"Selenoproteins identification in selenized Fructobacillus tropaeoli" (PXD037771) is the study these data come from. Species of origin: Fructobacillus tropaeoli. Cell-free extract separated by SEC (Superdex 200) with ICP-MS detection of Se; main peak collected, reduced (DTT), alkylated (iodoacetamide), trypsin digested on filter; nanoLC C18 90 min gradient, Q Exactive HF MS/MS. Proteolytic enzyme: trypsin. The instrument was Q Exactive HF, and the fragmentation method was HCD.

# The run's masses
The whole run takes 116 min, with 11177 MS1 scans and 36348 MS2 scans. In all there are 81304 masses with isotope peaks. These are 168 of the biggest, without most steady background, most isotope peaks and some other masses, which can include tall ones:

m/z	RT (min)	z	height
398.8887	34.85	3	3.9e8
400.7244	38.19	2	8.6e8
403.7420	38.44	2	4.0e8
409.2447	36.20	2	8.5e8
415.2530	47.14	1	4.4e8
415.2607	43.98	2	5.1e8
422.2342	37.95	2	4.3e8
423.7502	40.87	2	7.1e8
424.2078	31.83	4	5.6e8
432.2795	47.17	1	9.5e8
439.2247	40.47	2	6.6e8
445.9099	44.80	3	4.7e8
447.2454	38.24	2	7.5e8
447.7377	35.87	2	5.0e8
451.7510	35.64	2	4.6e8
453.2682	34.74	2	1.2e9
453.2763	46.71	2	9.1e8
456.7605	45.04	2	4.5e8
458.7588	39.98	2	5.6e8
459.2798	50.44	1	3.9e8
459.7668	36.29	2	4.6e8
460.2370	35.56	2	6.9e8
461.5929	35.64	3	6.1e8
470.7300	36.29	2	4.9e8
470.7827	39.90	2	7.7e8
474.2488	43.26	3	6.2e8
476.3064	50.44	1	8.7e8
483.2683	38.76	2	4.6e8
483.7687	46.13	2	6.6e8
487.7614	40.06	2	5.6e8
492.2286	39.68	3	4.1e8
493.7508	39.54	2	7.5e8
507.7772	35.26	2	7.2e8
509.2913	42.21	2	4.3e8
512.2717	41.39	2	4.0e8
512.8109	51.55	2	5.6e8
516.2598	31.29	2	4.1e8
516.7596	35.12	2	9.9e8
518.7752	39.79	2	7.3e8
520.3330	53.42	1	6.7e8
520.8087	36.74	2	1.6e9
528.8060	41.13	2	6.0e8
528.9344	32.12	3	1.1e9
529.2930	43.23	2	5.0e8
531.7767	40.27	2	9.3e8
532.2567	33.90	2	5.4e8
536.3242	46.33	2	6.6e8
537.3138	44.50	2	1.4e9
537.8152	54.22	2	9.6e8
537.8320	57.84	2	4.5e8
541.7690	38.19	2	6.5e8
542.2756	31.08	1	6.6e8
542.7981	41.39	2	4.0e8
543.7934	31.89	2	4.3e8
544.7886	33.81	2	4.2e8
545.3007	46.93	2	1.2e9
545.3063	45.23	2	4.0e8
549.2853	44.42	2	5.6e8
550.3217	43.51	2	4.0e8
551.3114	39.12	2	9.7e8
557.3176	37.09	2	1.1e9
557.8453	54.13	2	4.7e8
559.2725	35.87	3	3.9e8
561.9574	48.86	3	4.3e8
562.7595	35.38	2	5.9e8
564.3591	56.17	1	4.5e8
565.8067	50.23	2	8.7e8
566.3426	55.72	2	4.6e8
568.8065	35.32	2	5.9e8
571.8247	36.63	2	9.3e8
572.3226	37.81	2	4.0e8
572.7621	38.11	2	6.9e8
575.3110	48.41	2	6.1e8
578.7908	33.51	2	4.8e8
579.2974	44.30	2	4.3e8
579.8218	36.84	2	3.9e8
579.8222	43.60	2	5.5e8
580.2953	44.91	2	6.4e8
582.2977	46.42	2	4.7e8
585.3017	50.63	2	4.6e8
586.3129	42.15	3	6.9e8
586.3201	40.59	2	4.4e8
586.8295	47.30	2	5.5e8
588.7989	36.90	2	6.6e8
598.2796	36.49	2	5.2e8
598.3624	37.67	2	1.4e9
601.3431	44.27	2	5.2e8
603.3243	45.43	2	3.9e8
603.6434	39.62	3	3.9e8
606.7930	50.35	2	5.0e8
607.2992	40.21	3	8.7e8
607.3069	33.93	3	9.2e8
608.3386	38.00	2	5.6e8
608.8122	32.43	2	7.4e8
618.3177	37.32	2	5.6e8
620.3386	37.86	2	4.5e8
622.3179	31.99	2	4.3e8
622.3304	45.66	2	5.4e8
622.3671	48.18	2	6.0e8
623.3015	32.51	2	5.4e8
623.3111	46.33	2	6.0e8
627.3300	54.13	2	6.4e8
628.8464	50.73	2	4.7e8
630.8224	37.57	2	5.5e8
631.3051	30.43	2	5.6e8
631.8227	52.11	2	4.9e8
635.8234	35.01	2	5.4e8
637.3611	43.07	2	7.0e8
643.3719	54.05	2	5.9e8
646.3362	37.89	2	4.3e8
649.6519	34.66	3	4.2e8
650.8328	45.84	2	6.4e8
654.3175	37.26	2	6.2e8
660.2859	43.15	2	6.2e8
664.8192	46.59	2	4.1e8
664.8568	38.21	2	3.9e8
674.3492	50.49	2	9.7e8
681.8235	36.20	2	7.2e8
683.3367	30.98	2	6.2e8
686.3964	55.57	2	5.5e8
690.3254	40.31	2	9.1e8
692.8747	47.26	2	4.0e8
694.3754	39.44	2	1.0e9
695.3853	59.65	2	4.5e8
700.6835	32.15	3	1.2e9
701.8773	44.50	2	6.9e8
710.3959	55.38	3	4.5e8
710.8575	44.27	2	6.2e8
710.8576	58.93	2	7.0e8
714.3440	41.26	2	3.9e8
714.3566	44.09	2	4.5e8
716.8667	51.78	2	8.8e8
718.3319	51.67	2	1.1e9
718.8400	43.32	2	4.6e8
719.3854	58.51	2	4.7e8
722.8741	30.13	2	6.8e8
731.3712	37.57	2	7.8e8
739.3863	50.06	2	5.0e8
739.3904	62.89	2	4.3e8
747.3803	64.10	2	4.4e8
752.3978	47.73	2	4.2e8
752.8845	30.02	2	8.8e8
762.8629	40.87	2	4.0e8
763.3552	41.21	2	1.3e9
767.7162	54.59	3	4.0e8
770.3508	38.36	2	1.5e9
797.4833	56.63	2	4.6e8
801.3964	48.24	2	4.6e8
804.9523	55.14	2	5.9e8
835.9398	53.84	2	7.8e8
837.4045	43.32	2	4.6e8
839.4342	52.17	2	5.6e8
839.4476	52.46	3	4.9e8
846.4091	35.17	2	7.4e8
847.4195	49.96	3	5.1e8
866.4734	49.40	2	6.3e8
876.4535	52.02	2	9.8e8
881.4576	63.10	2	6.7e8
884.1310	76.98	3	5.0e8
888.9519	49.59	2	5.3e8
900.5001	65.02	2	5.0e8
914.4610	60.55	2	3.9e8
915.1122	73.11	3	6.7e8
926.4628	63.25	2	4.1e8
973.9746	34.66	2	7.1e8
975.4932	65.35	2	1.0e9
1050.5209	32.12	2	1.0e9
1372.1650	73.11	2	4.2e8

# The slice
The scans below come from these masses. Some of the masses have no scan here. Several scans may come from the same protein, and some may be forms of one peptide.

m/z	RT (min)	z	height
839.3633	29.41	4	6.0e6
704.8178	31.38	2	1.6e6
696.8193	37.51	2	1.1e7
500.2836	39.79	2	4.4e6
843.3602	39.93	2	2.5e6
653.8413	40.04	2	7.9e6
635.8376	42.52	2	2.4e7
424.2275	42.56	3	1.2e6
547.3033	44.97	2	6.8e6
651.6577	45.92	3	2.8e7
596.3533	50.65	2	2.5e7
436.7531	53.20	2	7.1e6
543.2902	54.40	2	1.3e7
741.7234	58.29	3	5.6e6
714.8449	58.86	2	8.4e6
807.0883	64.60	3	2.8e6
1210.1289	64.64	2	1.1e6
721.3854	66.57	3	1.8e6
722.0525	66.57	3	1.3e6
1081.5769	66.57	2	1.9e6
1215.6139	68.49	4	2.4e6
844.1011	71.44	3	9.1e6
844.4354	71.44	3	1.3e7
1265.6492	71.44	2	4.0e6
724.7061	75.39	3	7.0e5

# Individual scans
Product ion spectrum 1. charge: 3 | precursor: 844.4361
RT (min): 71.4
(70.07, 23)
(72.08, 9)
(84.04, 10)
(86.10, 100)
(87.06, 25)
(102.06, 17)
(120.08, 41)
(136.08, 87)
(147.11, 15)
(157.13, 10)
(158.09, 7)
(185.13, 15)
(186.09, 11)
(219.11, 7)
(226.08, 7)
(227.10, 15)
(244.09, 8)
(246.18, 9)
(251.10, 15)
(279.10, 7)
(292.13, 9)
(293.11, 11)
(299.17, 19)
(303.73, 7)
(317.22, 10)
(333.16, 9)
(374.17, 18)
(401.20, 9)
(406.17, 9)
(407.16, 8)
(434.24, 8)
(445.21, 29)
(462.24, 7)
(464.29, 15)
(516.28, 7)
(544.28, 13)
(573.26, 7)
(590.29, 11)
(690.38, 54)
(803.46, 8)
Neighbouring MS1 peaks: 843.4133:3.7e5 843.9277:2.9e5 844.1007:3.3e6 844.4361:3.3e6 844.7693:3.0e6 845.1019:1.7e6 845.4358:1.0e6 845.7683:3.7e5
Leading candidate: IANYQITALDYENAFIPEFAVK as its M+1 isotope, fairly high
Peaks accounted for:
imm(P)	70.07
imm(V)	72.08
imm(E-H2O)	84.04
imm(L/I)	86.10
imm(N)	87.06
imm(E)	102.06
imm(F)	120.08
imm(Y)	136.08
y(1)+	147.11
a(2)+	157.13
int AN-CO	158.09
b(2)+	185.13
int AN	186.09
int AF	219.11
int EN-H2O	226.08
int PE	227.10
int EN	244.09
y(2)+	246.18
int DY-CO	251.10
int DY	279.10
int YQ	292.13
int YE	293.11
b(3)+	299.17
y(3)+	317.22
int NAF	333.16
int PEF	374.17
int TALD	401.20
int NYQ	406.17
int YEN	407.16
a(4)+	434.24
b(4)-NH3+	445.21
b(4)+	462.24
y(4)+	464.29
int PEFAV	544.28
b(5)-NH3+	573.26
b(5)+	590.29
y(6)+	690.38
y(7)+	803.46

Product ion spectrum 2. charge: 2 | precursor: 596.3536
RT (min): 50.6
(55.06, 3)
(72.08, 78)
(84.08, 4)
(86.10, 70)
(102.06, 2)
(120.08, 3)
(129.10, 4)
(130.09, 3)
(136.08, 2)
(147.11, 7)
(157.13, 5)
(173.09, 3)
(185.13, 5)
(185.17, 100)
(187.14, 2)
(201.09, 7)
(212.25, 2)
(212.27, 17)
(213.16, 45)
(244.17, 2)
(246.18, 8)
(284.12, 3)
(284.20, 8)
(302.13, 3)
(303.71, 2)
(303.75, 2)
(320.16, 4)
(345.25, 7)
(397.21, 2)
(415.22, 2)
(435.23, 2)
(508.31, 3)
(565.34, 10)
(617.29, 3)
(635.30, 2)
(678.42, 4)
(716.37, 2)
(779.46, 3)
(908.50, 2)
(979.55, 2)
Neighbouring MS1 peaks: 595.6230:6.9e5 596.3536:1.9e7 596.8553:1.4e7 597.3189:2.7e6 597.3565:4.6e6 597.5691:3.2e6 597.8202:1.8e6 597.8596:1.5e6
Leading candidate: VLAETLGYVVK, high
Peaks accounted for:
imm(V)	72.08
imm(K-NH3)	84.08
imm(L/I)	86.10
imm(E)	102.06
y(1)-H2O+	129.10
y(1)-NH3+	130.09
imm(Y)	136.08
y(1)+	147.11
int AE-CO	173.09
a(2)+	185.17
int AE	201.09
b(2)+	213.16
y(2)+	246.18
int AET-H2O	284.12
b(3)+	284.20
int AET	302.13
int GYV	320.16
y(3)+	345.25
int LAET	415.22
int TLGY	435.23
y(4)+	508.31
y(5)+	565.34
y(6)+	678.42
y(7)+	779.46
y(8)+	908.50
y(9)+	979.55

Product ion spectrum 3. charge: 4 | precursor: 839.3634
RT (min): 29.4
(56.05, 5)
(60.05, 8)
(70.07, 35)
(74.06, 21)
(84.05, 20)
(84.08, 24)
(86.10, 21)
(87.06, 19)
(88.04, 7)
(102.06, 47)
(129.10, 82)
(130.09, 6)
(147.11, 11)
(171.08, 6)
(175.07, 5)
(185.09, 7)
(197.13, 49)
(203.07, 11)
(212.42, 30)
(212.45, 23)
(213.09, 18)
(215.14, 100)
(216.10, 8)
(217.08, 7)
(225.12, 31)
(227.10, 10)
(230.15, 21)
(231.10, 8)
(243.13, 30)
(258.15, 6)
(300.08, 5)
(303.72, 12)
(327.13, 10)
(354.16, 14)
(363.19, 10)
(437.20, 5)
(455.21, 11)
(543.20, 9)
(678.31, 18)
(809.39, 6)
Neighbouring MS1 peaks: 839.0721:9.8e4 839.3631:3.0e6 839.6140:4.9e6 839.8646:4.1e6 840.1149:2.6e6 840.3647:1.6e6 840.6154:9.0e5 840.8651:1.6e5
Leading candidate: ELETKPEPDNTDSDDADSQGTSESKPSMSEK, low
Peaks accounted for:
imm(S)	60.05
imm(P)	70.07
y(1)++	74.06
imm(E-H2O)	84.05
imm(K-NH3)	84.08
imm(L/I)	86.10
imm(N)	87.06
imm(D)	88.04
a(1)+	102.06
y(1)-H2O+	129.10
y(1)-NH3+	130.09
y(1)+	147.11
int DS-CO	175.07
int PS	185.09
int DS	203.07
int PD	213.09
a(2)+	215.14
int NT	216.10
int TD	217.08
b(2)-H2O+	225.12
int PE	227.10
int TK	230.15
int ET	231.10
b(2)+	243.13
y(2)-H2O+	258.15
int PDN	327.13
b(3)-H2O+	354.16
y(3)+	363.19
b(4)-H2O+	455.21
y(6)+	678.31

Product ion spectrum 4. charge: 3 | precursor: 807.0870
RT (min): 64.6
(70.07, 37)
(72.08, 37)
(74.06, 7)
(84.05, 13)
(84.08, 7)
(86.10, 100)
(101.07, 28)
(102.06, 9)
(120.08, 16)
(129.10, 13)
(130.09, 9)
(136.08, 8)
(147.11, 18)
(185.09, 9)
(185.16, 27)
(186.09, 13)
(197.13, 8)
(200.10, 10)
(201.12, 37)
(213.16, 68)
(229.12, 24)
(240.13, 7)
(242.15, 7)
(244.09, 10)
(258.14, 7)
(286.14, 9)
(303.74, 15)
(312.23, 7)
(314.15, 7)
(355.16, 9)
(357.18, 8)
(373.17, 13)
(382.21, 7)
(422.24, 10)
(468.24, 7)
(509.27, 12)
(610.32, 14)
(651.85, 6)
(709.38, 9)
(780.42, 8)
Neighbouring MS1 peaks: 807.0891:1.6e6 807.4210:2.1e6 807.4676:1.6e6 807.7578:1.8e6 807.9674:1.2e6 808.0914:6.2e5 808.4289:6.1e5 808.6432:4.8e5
Leading candidate: DLGSLDQIQGQLTAAQAVTSFQK, fairly high
Peaks accounted for:
imm(V)	72.08
y(1)++	74.06
imm(Q-NH3)	84.05
imm(K-NH3)	84.08
imm(L/I)	86.10
imm(Q)	101.07
imm(F)	120.08
y(1)-H2O+	129.10
y(1)-NH3+	130.09
y(1)+	147.11
int QG	186.09
int AQ	200.10
a(2)+	201.12
b(2)+	229.12
int QI	242.15
int DQ	244.09
a(3)+	258.14
b(3)+	286.14
int QGQ	314.15
b(4)-H2O+	355.16
int LDQ	357.18
b(4)+	373.17
y(3)+	422.24
b(5)-H2O+	468.24
y(4)+	509.27
y(5)+	610.32
y(6)+	709.38
y(7)+	780.42

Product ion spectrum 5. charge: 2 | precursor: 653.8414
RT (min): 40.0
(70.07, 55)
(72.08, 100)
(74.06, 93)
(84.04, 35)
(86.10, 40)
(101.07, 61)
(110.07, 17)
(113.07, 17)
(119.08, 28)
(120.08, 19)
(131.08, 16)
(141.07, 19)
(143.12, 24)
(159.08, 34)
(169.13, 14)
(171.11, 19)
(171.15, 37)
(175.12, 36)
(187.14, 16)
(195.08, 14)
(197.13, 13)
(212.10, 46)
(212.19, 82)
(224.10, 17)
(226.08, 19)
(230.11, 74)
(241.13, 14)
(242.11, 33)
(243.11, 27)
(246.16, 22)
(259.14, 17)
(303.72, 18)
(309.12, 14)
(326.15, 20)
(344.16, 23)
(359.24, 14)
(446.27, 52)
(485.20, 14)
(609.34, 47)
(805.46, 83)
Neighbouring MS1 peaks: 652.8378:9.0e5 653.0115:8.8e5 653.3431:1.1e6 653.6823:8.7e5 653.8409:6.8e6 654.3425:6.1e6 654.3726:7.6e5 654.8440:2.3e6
Leading candidate: ASTQNPVYSLAR, high
Peaks accounted for:
imm(P)	70.07
imm(V)	72.08
imm(T)	74.06
imm(Q-NH3)	84.04
imm(L/I)	86.10
imm(Q)	101.07
a(2)+	131.08
b(2)-H2O+	141.07
b(2)+	159.08
int PV-CO	169.13
y(1)+	175.12
int PV	197.13
int NP	212.10
int TQ	230.11
b(3)-H2O+	242.11
int QN	243.11
y(2)+	246.16
int TQN-H2O	326.15
int TQN	344.16
y(3)+	359.24
y(4)+	446.27
b(5)-NH3+	485.20
y(5)+	609.34
y(7)+	805.46

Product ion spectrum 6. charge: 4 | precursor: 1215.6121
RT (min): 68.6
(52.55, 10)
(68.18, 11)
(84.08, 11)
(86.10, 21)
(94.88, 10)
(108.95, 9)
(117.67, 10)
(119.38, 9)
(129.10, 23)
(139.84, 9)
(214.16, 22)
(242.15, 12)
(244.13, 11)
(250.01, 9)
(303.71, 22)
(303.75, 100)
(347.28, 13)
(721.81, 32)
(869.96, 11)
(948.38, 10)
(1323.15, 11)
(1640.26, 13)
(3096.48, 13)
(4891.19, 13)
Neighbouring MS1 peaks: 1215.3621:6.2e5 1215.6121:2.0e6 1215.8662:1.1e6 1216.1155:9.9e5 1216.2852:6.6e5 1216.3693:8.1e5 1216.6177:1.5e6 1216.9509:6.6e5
Leading candidate: unidentified

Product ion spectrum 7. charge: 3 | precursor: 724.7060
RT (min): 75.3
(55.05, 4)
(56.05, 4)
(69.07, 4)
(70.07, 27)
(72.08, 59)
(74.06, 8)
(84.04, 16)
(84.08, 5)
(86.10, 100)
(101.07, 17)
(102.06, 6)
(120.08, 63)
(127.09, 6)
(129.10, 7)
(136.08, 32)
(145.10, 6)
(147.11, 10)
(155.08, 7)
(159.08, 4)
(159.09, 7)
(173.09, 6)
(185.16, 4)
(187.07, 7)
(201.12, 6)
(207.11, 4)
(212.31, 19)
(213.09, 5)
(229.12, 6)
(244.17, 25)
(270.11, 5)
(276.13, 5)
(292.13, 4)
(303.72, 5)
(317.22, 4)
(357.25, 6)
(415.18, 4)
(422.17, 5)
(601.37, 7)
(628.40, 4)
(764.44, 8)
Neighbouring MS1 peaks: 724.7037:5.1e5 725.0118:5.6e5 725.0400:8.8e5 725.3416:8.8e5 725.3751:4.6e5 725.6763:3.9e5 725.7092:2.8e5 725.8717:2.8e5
Leading candidate: QYFLDSFQVGPDFSAILPK, fairly high
Peaks accounted for:
imm(P)	70.07
imm(V)	72.08
y(1)++	74.06
imm(Q-NH3)	84.04
imm(K-NH3)	84.08
imm(L/I)	86.10
a(1)+	101.07
imm(F)	120.08
int GP-CO	127.09
y(1)-H2O+	129.10
imm(Y)	136.08
y(1)+	147.11
int GP	155.08
int SA	159.08
int LD-CO	201.12
int PD	213.09
int LD	229.12
y(2)+	244.17
int GPD	270.11
int FQ	276.13
b(2)+	292.13
y(3)+	357.25
b(3)-NH3+	422.17
y(6)+	628.40

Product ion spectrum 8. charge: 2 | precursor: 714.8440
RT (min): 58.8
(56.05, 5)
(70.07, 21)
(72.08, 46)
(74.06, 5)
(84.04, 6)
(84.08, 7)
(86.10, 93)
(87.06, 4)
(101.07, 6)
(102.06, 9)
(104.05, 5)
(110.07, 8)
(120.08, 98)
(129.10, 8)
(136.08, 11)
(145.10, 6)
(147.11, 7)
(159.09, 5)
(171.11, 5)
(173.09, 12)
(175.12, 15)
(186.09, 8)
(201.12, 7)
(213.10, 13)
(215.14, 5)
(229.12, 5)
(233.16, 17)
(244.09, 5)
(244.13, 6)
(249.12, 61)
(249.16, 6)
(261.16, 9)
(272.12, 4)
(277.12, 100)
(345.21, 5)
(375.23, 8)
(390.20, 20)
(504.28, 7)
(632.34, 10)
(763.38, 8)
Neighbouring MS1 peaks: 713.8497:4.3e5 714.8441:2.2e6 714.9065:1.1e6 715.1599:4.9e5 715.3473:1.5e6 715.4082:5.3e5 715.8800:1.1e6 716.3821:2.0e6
Leading candidate: FELFEMQETVR, high
Peaks accounted for:
imm(V)	72.08
imm(T)	74.06
imm(E-H2O)	84.04
imm(L/I)	86.10
imm(Q)	101.07
imm(E)	102.06
imm(M)	104.05
imm(F)	120.08
y(1)+	175.12
int TV	201.12
int LF-CO	233.16
a(2)+	249.12
int LF	261.16
b(2)+	277.12
y(3)+	375.23
b(3)+	390.20
y(4)+	504.28
y(5)+	632.34
y(6)+	763.38

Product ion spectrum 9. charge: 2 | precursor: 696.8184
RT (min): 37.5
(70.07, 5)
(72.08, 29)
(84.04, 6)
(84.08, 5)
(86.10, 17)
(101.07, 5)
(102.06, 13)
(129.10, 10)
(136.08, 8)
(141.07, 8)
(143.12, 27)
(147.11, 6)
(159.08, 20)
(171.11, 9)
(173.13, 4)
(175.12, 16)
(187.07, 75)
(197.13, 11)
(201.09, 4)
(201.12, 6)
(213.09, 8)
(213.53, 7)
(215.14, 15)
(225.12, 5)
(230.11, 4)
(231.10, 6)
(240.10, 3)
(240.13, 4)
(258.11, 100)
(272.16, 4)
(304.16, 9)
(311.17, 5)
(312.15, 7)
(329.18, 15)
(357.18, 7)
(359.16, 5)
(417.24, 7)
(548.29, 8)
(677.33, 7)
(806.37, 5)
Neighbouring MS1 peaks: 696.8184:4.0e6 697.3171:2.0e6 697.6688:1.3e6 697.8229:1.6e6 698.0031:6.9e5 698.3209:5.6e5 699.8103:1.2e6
Leading candidate: GEAVTEEEMIER, high
Peaks accounted for:
imm(V)	72.08
imm(E-H2O)	84.04
imm(L/I)	86.10
imm(E)	102.06
int AV-CO	143.12
a(2)+	159.08
int AV	171.11
int VT-CO	173.13
y(1)+	175.12
b(2)+	187.07
int EA	201.09
int VT	201.12
int TE-H2O	213.09
a(3)+	230.11
int TE	231.10
b(3)-H2O+	240.10
b(3)+	258.11
int AVT	272.16
y(2)+	304.16
a(4)+	329.18
b(4)+	357.18
y(3)+	417.24
y(4)+	548.29
y(5)+	677.33
y(6)+	806.37

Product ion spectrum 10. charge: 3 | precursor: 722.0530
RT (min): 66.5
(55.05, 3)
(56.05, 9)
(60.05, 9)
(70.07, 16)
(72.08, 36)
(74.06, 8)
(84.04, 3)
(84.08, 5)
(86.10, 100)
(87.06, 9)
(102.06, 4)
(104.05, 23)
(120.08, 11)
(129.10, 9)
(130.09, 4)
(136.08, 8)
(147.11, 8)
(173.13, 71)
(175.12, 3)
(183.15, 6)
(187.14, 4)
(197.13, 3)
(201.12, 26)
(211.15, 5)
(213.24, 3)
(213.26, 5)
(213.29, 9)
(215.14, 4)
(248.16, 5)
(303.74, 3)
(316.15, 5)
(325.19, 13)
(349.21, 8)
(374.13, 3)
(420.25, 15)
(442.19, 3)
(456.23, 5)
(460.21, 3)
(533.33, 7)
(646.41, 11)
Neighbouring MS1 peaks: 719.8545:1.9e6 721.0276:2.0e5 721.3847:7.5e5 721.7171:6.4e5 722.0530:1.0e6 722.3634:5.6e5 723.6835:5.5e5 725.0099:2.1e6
Leading candidate: SLDGSPINMLSSNTVLIATTK as its M+2 isotope, fairly high
Peaks accounted for:
a(1)+	60.05
imm(P)	70.07
imm(V)	72.08
y(1)++	74.06
imm(K-NH3)	84.08
imm(L/I)	86.10
imm(N)	87.06
imm(M)	104.05
y(1)-H2O+	129.10
y(1)-NH3+	130.09
y(1)+	147.11
a(2)+	173.13
int PI-CO	183.15
b(2)+	201.12
int PI	211.15
y(2)+	248.16
b(3)+	316.15
int PIN	325.19
y(3)+	349.21
y(4)+	420.25
b(5)-H2O+	442.19
int PINM	456.23
b(5)+	460.21
y(5)+	533.33
y(6)+	646.41

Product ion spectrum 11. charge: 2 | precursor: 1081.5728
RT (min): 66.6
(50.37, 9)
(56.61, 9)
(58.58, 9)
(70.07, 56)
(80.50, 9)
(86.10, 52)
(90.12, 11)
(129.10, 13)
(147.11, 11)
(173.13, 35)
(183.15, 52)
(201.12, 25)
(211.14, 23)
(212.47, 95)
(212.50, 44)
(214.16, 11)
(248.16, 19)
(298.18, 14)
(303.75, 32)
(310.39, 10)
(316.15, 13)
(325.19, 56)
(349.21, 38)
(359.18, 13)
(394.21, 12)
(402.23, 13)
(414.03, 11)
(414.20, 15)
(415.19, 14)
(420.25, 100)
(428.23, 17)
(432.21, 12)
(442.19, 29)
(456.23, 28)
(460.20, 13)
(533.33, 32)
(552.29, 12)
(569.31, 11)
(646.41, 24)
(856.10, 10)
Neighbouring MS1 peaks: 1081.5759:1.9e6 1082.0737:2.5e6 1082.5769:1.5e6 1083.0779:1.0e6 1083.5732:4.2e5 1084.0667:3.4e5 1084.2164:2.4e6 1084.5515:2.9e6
Leading candidate: SLDGSPINMLSSNTVLIATTK, fairly high
Peaks accounted for:
imm(P)	70.07
imm(L/I)	86.10
y(1)-H2O+	129.10
y(1)+	147.11
a(2)+	173.13
int PI-CO	183.15
b(2)+	201.12
int PI	211.14
y(2)+	248.16
int SPI	298.18
b(3)+	316.15
int PIN	325.19
y(3)+	349.21
y(4)-H2O+	402.23
y(4)+	420.25
a(5)+	432.21
b(5)-H2O+	442.19
int PINM	456.23
b(5)+	460.20
y(5)+	533.33
int PINML	569.31
y(6)+	646.41

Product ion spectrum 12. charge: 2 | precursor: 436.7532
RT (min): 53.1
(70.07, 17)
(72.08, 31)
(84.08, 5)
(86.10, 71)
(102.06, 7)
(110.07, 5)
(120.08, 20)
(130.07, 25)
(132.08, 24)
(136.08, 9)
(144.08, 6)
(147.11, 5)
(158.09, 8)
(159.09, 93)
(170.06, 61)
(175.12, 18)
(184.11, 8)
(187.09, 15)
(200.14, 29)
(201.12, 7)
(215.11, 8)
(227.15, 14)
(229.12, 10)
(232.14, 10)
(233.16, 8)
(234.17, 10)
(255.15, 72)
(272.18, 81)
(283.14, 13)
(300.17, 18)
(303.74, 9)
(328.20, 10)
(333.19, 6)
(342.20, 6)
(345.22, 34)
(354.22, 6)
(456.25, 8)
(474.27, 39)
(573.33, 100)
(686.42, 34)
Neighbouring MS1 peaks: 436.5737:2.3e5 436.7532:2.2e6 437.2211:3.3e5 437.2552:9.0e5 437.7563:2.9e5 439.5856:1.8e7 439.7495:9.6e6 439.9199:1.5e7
Leading candidate: WLVELGR, high
Peaks accounted for:
imm(V)	72.08
imm(L/I)	86.10
imm(E)	102.06
y(1)-NH3+	158.09
imm(W)	159.09
y(1)+	175.12
int VE-CO	201.12
y(2)-NH3+	215.11
int VE	229.12
y(2)+	232.14
a(2)+	272.18
b(2)+	300.17
y(3)-NH3+	328.20
int LVE	342.20
y(3)+	345.22
y(4)-H2O+	456.25
y(4)+	474.27
y(5)+	573.33
y(6)+	686.42

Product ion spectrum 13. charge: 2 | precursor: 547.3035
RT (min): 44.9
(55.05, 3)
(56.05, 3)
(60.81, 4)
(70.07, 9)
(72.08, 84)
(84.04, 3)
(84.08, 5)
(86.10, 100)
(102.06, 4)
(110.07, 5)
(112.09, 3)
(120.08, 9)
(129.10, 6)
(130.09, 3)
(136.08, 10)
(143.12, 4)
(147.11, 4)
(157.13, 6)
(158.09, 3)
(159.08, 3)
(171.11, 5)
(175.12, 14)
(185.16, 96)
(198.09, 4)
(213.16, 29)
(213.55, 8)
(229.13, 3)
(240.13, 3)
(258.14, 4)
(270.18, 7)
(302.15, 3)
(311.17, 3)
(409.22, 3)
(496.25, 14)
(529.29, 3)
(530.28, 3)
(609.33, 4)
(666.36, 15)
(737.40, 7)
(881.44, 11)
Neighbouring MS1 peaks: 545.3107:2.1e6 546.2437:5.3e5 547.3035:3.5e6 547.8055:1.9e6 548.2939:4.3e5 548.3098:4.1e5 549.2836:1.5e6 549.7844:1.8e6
Leading candidate: VLGSAGISFSR, high
Peaks accounted for:
imm(V)	72.08
imm(L/I)	86.10
imm(R-NH3)	112.09
imm(F)	120.08
int LG-CO	143.12
y(1)-NH3+	158.09
int SA	159.08
int LG	171.11
y(1)+	175.12
a(2)+	185.16
b(2)+	213.16
int LGS-H2O	240.13
int LGS	258.14
b(3)+	270.18
y(3)+	409.22
y(4)+	496.25
y(5)+	609.33
y(6)+	666.36
y(7)+	737.40
y(9)+	881.44

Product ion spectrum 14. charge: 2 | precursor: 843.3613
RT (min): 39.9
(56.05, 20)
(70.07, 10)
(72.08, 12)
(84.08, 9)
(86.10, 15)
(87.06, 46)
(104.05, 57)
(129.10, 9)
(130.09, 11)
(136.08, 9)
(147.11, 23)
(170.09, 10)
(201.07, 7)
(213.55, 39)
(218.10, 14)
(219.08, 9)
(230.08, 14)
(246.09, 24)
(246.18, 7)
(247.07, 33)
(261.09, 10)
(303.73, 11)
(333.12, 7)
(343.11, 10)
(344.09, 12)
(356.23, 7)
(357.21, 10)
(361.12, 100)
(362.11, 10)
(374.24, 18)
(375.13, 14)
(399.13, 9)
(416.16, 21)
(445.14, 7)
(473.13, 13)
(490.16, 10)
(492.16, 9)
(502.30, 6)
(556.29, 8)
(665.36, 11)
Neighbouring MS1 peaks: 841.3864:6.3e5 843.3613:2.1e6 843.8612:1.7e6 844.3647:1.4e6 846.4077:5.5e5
Leading candidate: MDNMEVADDYQQVK, high
Peaks accounted for:
imm(V)	72.08
imm(K-NH3)	84.08
imm(N)	87.06
imm(M)	104.05
y(1)-H2O+	129.10
y(1)-NH3+	130.09
imm(Y)	136.08
y(1)+	147.11
int NM-CO	218.10
a(2)+	219.08
int DN	230.08
int NM	246.09
y(2)+	246.18
b(2)+	247.07
int ME	261.09
a(3)+	333.12
b(3)-H2O+	343.11
b(3)-NH3+	344.09
y(3)-H2O+	356.23
y(3)-NH3+	357.21
b(3)+	361.12
y(3)+	374.24
int NME	375.13
int DNME	490.16
b(4)+	492.16
y(4)+	502.30
y(5)+	665.36

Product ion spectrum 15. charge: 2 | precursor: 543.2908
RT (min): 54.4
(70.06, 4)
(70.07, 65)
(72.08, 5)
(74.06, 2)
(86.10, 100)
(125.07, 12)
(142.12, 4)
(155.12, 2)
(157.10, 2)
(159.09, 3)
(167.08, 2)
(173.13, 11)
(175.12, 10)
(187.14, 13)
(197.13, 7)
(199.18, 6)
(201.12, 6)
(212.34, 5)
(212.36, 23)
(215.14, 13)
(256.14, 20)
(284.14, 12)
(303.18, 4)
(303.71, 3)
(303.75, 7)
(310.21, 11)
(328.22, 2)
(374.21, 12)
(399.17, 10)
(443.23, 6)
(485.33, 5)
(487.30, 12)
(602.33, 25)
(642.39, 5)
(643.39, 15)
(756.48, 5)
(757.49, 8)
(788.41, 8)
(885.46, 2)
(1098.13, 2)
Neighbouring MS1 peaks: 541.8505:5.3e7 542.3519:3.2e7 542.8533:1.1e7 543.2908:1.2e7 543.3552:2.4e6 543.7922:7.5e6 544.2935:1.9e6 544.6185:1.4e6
Leading candidate: LSPWDLAAGR, high
Peaks accounted for:
imm(P)	70.07
imm(L/I)	86.10
imm(W)	159.09
a(2)+	173.13
y(1)+	175.12
b(2)+	201.12
int PW-CO	256.14
int PW	284.14
y(3)+	303.18
y(4)+	374.21
int PWD	399.17
y(8)++	443.23
y(5)+	487.30
y(6)+	602.33
y(7)+	788.41
y(8)+	885.46

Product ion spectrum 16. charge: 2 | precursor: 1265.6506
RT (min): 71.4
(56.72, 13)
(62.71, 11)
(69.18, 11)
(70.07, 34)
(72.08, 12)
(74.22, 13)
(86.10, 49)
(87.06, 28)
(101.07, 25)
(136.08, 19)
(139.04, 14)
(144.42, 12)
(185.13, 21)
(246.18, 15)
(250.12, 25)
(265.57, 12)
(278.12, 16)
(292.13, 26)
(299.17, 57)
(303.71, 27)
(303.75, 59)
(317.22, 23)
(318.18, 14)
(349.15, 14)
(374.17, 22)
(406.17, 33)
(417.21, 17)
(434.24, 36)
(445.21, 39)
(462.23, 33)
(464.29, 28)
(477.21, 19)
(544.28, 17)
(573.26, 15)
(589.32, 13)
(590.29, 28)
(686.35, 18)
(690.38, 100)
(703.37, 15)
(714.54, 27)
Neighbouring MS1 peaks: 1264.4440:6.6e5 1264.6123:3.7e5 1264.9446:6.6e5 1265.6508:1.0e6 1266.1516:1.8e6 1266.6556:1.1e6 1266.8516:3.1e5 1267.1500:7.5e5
Leading candidate: IANYQITALDYENAFIPEFAVK, fairly high
Peaks accounted for:
imm(P)	70.07
imm(V)	72.08
imm(L/I)	86.10
imm(N)	87.06
imm(Q)	101.07
imm(Y)	136.08
b(2)+	185.13
y(2)+	246.18
int YQ	292.13
b(3)+	299.17
y(3)+	317.22
int FAV	318.18
int PEF	374.17
int NYQ	406.17
a(4)+	434.24
b(4)-NH3+	445.21
b(4)+	462.23
y(4)+	464.29
int PEFAV	544.28
b(5)-NH3+	573.26
b(5)+	590.29
b(6)-NH3+	686.35
y(6)+	690.38
b(6)+	703.37

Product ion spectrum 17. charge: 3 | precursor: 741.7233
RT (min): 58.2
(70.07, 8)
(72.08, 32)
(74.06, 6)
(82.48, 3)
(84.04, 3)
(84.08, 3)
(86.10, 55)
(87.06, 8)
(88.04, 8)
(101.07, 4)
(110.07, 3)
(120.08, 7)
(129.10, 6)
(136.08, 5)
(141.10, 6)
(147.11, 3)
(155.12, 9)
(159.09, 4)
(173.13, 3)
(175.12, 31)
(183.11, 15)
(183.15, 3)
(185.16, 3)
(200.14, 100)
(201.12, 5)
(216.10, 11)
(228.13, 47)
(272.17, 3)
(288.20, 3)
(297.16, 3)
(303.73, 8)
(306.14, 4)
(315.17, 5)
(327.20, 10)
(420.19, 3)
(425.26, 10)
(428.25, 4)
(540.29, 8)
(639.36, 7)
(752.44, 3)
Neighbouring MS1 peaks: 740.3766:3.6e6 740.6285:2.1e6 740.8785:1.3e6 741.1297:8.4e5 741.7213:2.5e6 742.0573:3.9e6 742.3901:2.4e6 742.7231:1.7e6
Leading candidate: NIVTNLDTTNQAWLVDHIR, high
Peaks accounted for:
imm(V)	72.08
imm(T)	74.06
imm(Q-NH3)	84.04
imm(L/I)	86.10
a(1)+	87.06
imm(D)	88.04
imm(Q)	101.07
imm(H)	110.07
imm(W)	159.09
int VT-CO	173.13
y(1)+	175.12
int VT-H2O	183.11
a(2)+	200.14
int VT	201.12
int TN	216.10
b(2)+	228.13
y(2)+	288.20
int VTN-H2O	297.16
int VTN	315.17
b(3)+	327.20
y(3)+	425.26
b(4)+	428.25
y(4)+	540.29
y(5)+	639.36
y(6)+	752.44

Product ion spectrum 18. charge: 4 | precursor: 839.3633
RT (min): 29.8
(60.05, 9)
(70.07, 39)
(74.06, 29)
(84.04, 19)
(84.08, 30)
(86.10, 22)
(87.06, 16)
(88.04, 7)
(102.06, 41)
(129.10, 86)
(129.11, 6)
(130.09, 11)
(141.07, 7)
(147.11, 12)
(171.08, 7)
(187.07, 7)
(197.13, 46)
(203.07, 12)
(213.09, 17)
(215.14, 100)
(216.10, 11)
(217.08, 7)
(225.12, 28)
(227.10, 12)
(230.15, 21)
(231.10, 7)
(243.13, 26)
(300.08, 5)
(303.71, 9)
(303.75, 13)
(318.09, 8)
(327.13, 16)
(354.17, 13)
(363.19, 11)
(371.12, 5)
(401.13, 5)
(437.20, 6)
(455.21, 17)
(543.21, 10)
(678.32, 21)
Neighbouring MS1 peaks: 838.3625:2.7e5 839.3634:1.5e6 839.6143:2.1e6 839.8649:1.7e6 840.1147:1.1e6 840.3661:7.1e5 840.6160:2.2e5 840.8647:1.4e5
Leading candidate: ELETKPEPDNTDSDDADSQGTSESKPSMSEK, low
Peaks accounted for:
imm(S)	60.05
imm(P)	70.07
y(1)++	74.06
imm(E-H2O)	84.04
imm(K-NH3)	84.08
imm(L/I)	86.10
imm(N)	87.06
imm(D)	88.04
a(1)+	102.06
y(1)-H2O+	129.10
y(1)-NH3+	130.09
y(1)+	147.11
int DA	187.07
int DS	203.07
int PD	213.09
a(2)+	215.14
int NT	216.10
int TD	217.08
b(2)-H2O+	225.12
int PE	227.10
int TK	230.15
int ET	231.10
b(2)+	243.13
int DSD-H2O	300.08
int DSD	318.09
int PDN	327.13
b(3)-H2O+	354.17
y(3)+	363.19
b(4)-H2O+	455.21
int PDNTD	543.21
y(6)+	678.32

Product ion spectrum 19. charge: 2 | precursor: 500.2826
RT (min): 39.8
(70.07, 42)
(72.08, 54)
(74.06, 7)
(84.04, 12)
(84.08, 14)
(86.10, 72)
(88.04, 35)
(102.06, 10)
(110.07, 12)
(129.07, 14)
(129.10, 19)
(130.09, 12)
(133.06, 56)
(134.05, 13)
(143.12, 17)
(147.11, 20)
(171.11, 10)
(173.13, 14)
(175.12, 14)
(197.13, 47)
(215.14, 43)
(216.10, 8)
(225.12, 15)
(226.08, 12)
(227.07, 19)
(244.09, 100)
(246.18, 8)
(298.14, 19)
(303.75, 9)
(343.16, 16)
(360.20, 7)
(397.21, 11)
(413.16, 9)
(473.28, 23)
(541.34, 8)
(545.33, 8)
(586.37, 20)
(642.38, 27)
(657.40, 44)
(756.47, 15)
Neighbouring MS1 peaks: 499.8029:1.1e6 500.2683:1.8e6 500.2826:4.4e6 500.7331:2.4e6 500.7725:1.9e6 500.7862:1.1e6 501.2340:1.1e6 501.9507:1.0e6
Leading candidate: DQVAILNAR, high
Peaks accounted for:
imm(V)	72.08
imm(Q-NH3)	84.04
imm(L/I)	86.10
a(1)+	88.04
int VA-CO	143.12
int VA	171.11
y(1)+	175.12
a(2)+	216.10
b(2)-H2O+	226.08
b(2)-NH3+	227.07
b(2)+	244.09
b(3)+	343.16
y(3)+	360.20
y(4)+	473.28
y(5)+	586.37
y(6)+	657.40
y(7)+	756.47

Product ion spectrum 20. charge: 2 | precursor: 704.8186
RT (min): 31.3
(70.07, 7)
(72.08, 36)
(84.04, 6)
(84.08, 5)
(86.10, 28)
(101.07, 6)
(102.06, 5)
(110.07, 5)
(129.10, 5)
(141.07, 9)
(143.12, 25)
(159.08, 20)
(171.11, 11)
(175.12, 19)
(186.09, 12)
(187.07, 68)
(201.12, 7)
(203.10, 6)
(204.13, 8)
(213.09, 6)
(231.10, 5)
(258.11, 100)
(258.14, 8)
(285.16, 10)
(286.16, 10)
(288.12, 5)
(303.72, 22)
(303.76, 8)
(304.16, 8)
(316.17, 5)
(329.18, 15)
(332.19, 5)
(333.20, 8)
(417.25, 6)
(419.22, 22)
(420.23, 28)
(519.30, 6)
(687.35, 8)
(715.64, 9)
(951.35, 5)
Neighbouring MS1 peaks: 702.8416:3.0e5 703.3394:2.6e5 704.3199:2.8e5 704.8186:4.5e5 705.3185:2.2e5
Compared with scan 9, the neutral mass is about 16.00 Da heavier. Recurring here: that scan's b(2)+, b(3)+, y(1)+ and y(2)+.
Leading candidate: GEAVTEEEM[Oxidation]IER, fairly high
Peaks accounted for:
imm(V)	72.08
imm(E-H2O)	84.04
imm(L/I)	86.10
imm(E)	102.06
int AV-CO	143.12
a(2)+	159.08
int AV	171.11
y(1)+	175.12
b(2)+	187.07
int VT	201.12
int TE-CO	203.10
int TE-H2O	213.09
int TE	231.10
b(3)+	258.11
y(2)+	304.16

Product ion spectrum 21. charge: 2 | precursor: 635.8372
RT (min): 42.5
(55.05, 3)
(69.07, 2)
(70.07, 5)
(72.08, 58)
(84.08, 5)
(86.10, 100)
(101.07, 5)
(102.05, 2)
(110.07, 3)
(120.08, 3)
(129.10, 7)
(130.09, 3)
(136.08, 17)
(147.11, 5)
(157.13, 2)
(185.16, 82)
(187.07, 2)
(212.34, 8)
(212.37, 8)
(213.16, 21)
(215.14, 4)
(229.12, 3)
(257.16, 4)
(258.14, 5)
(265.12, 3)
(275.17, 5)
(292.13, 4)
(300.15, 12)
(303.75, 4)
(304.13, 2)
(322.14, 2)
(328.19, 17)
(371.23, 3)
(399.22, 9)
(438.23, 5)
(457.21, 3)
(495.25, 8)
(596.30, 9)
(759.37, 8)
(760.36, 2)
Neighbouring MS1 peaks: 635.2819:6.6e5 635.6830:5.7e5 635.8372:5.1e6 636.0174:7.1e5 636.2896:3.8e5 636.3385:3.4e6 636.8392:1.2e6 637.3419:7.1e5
Leading candidate: VIDAIYTGYQK, high
Peaks accounted for:
imm(V)	72.08
imm(K-NH3)	84.08
imm(L/I)	86.10
imm(Q)	101.07
y(1)-H2O+	129.10
y(1)-NH3+	130.09
imm(Y)	136.08
y(1)+	147.11
a(2)+	185.16
int DA	187.07
b(2)+	213.16
int ID	229.12
y(2)-H2O+	257.16
y(2)-NH3+	258.14
int YT	265.12
y(2)+	275.17
int YQ	292.13
int IDA	300.15
int YTG-H2O	304.13
int YTG	322.14
b(3)+	328.19
a(4)+	371.23
b(4)+	399.22
y(3)+	438.23
y(4)+	495.25
y(5)+	596.30
y(6)+	759.37

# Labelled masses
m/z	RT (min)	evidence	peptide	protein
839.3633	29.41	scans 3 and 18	ELETKPEPDNTDSDDADSQGTSESKPSMSEK (uncertain)	Transporter (A0A3F3H238), if the peptide is right
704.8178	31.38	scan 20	GEAVTEEEM[Oxidation]IER	Uncharacterized protein (A0A3F3HCK9)
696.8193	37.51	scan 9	GEAVTEEEMIER	Uncharacterized protein (A0A3F3HCK9)
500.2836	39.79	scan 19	DQVAILNAR	Uncharacterized protein (A0A3F3HCK9)
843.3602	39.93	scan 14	MDNMEVADDYQQVK	Uncharacterized protein (A0A3F3HCK9)
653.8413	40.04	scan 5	ASTQNPVYSLAR	garR
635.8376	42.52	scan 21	VIDAIYTGYQK	Contains DUF161 and DUF2179 domains (YitT) (A0ABM9MRI8)
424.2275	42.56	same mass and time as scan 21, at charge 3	VIDAIYTGYQK	Contains DUF161 and DUF2179 domains (YitT) (A0ABM9MRI8)
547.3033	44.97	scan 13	VLGSAGISFSR	Inositol monophosphatase family (SuhB) (A0ABM9MM50)
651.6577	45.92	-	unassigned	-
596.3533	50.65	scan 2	VLAETLGYVVK	Inositol monophosphatase family (SuhB) (A0ABM9MM50)
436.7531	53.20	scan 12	WLVELGR	Inositol monophosphatase family (SuhB) (A0ABM9MM50)
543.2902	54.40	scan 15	LSPWDLAAGR	Inositol monophosphatase family (SuhB) (A0ABM9MM50)
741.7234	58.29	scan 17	NIVTNLDTTNQAWLVDHIR	Inositol monophosphatase family (SuhB) (A0ABM9MM50)
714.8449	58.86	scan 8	FELFEMQETVR	Contains DUF161 and DUF2179 domains (YitT) (A0ABM9MRI8)
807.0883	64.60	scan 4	DLGSLDQIQGQLTAAQAVTSFQK	garR
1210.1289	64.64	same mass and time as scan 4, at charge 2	DLGSLDQIQGQLTAAQAVTSFQK	garR
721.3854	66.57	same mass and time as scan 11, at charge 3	SLDGSPINMLSSNTVLIATTK	Inositol monophosphatase family (SuhB) (A0ABM9MM50)
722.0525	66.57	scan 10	SLDGSPINMLSSNTVLIATTK as its M+2 isotope	Inositol monophosphatase family (SuhB) (A0ABM9MM50)
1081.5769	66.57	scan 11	SLDGSPINMLSSNTVLIATTK	Inositol monophosphatase family (SuhB) (A0ABM9MM50)
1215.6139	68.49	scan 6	unassigned	-
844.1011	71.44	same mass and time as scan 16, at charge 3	IANYQITALDYENAFIPEFAVK	Transporter (A0A3F3H238)
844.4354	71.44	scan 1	IANYQITALDYENAFIPEFAVK as its M+1 isotope	Transporter (A0A3F3H238)
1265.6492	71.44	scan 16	IANYQITALDYENAFIPEFAVK	Transporter (A0A3F3H238)
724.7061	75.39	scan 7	QYFLDSFQVGPDFSAILPK	garR

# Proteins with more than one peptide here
- Scans 2, 10, 11, 12, 13, 15 and 17: 6 peptides of Inositol monophosphatase family (SuhB) (R53137_KAKDMLNK_00122, A0ABM9MM50). These scans cover residues 19-25, 46-64, 188-198 and 211-252 of its 263 residues.
- Scans 4, 5 and 7: 3 peptides of Tartronate semialdehyde reductase (garR, A0A3F3HE08). These scans cover residues 17-51 and 138-156 of its 297 residues.
- Scans 8 and 21: 2 peptides of Contains DUF161 and DUF2179 domains (YitT) (R53137_KAKDMLNK_00530, A0ABM9MRI8). These scans cover residues 194-204 and 253-263 of its 324 residues.
- Scans 9, 14, 19 and 20: 3 peptides of Uncharacterized protein (FTRO_0070950, A0A3F3HCK9). These scans cover residues 1-35 of its 109 residues.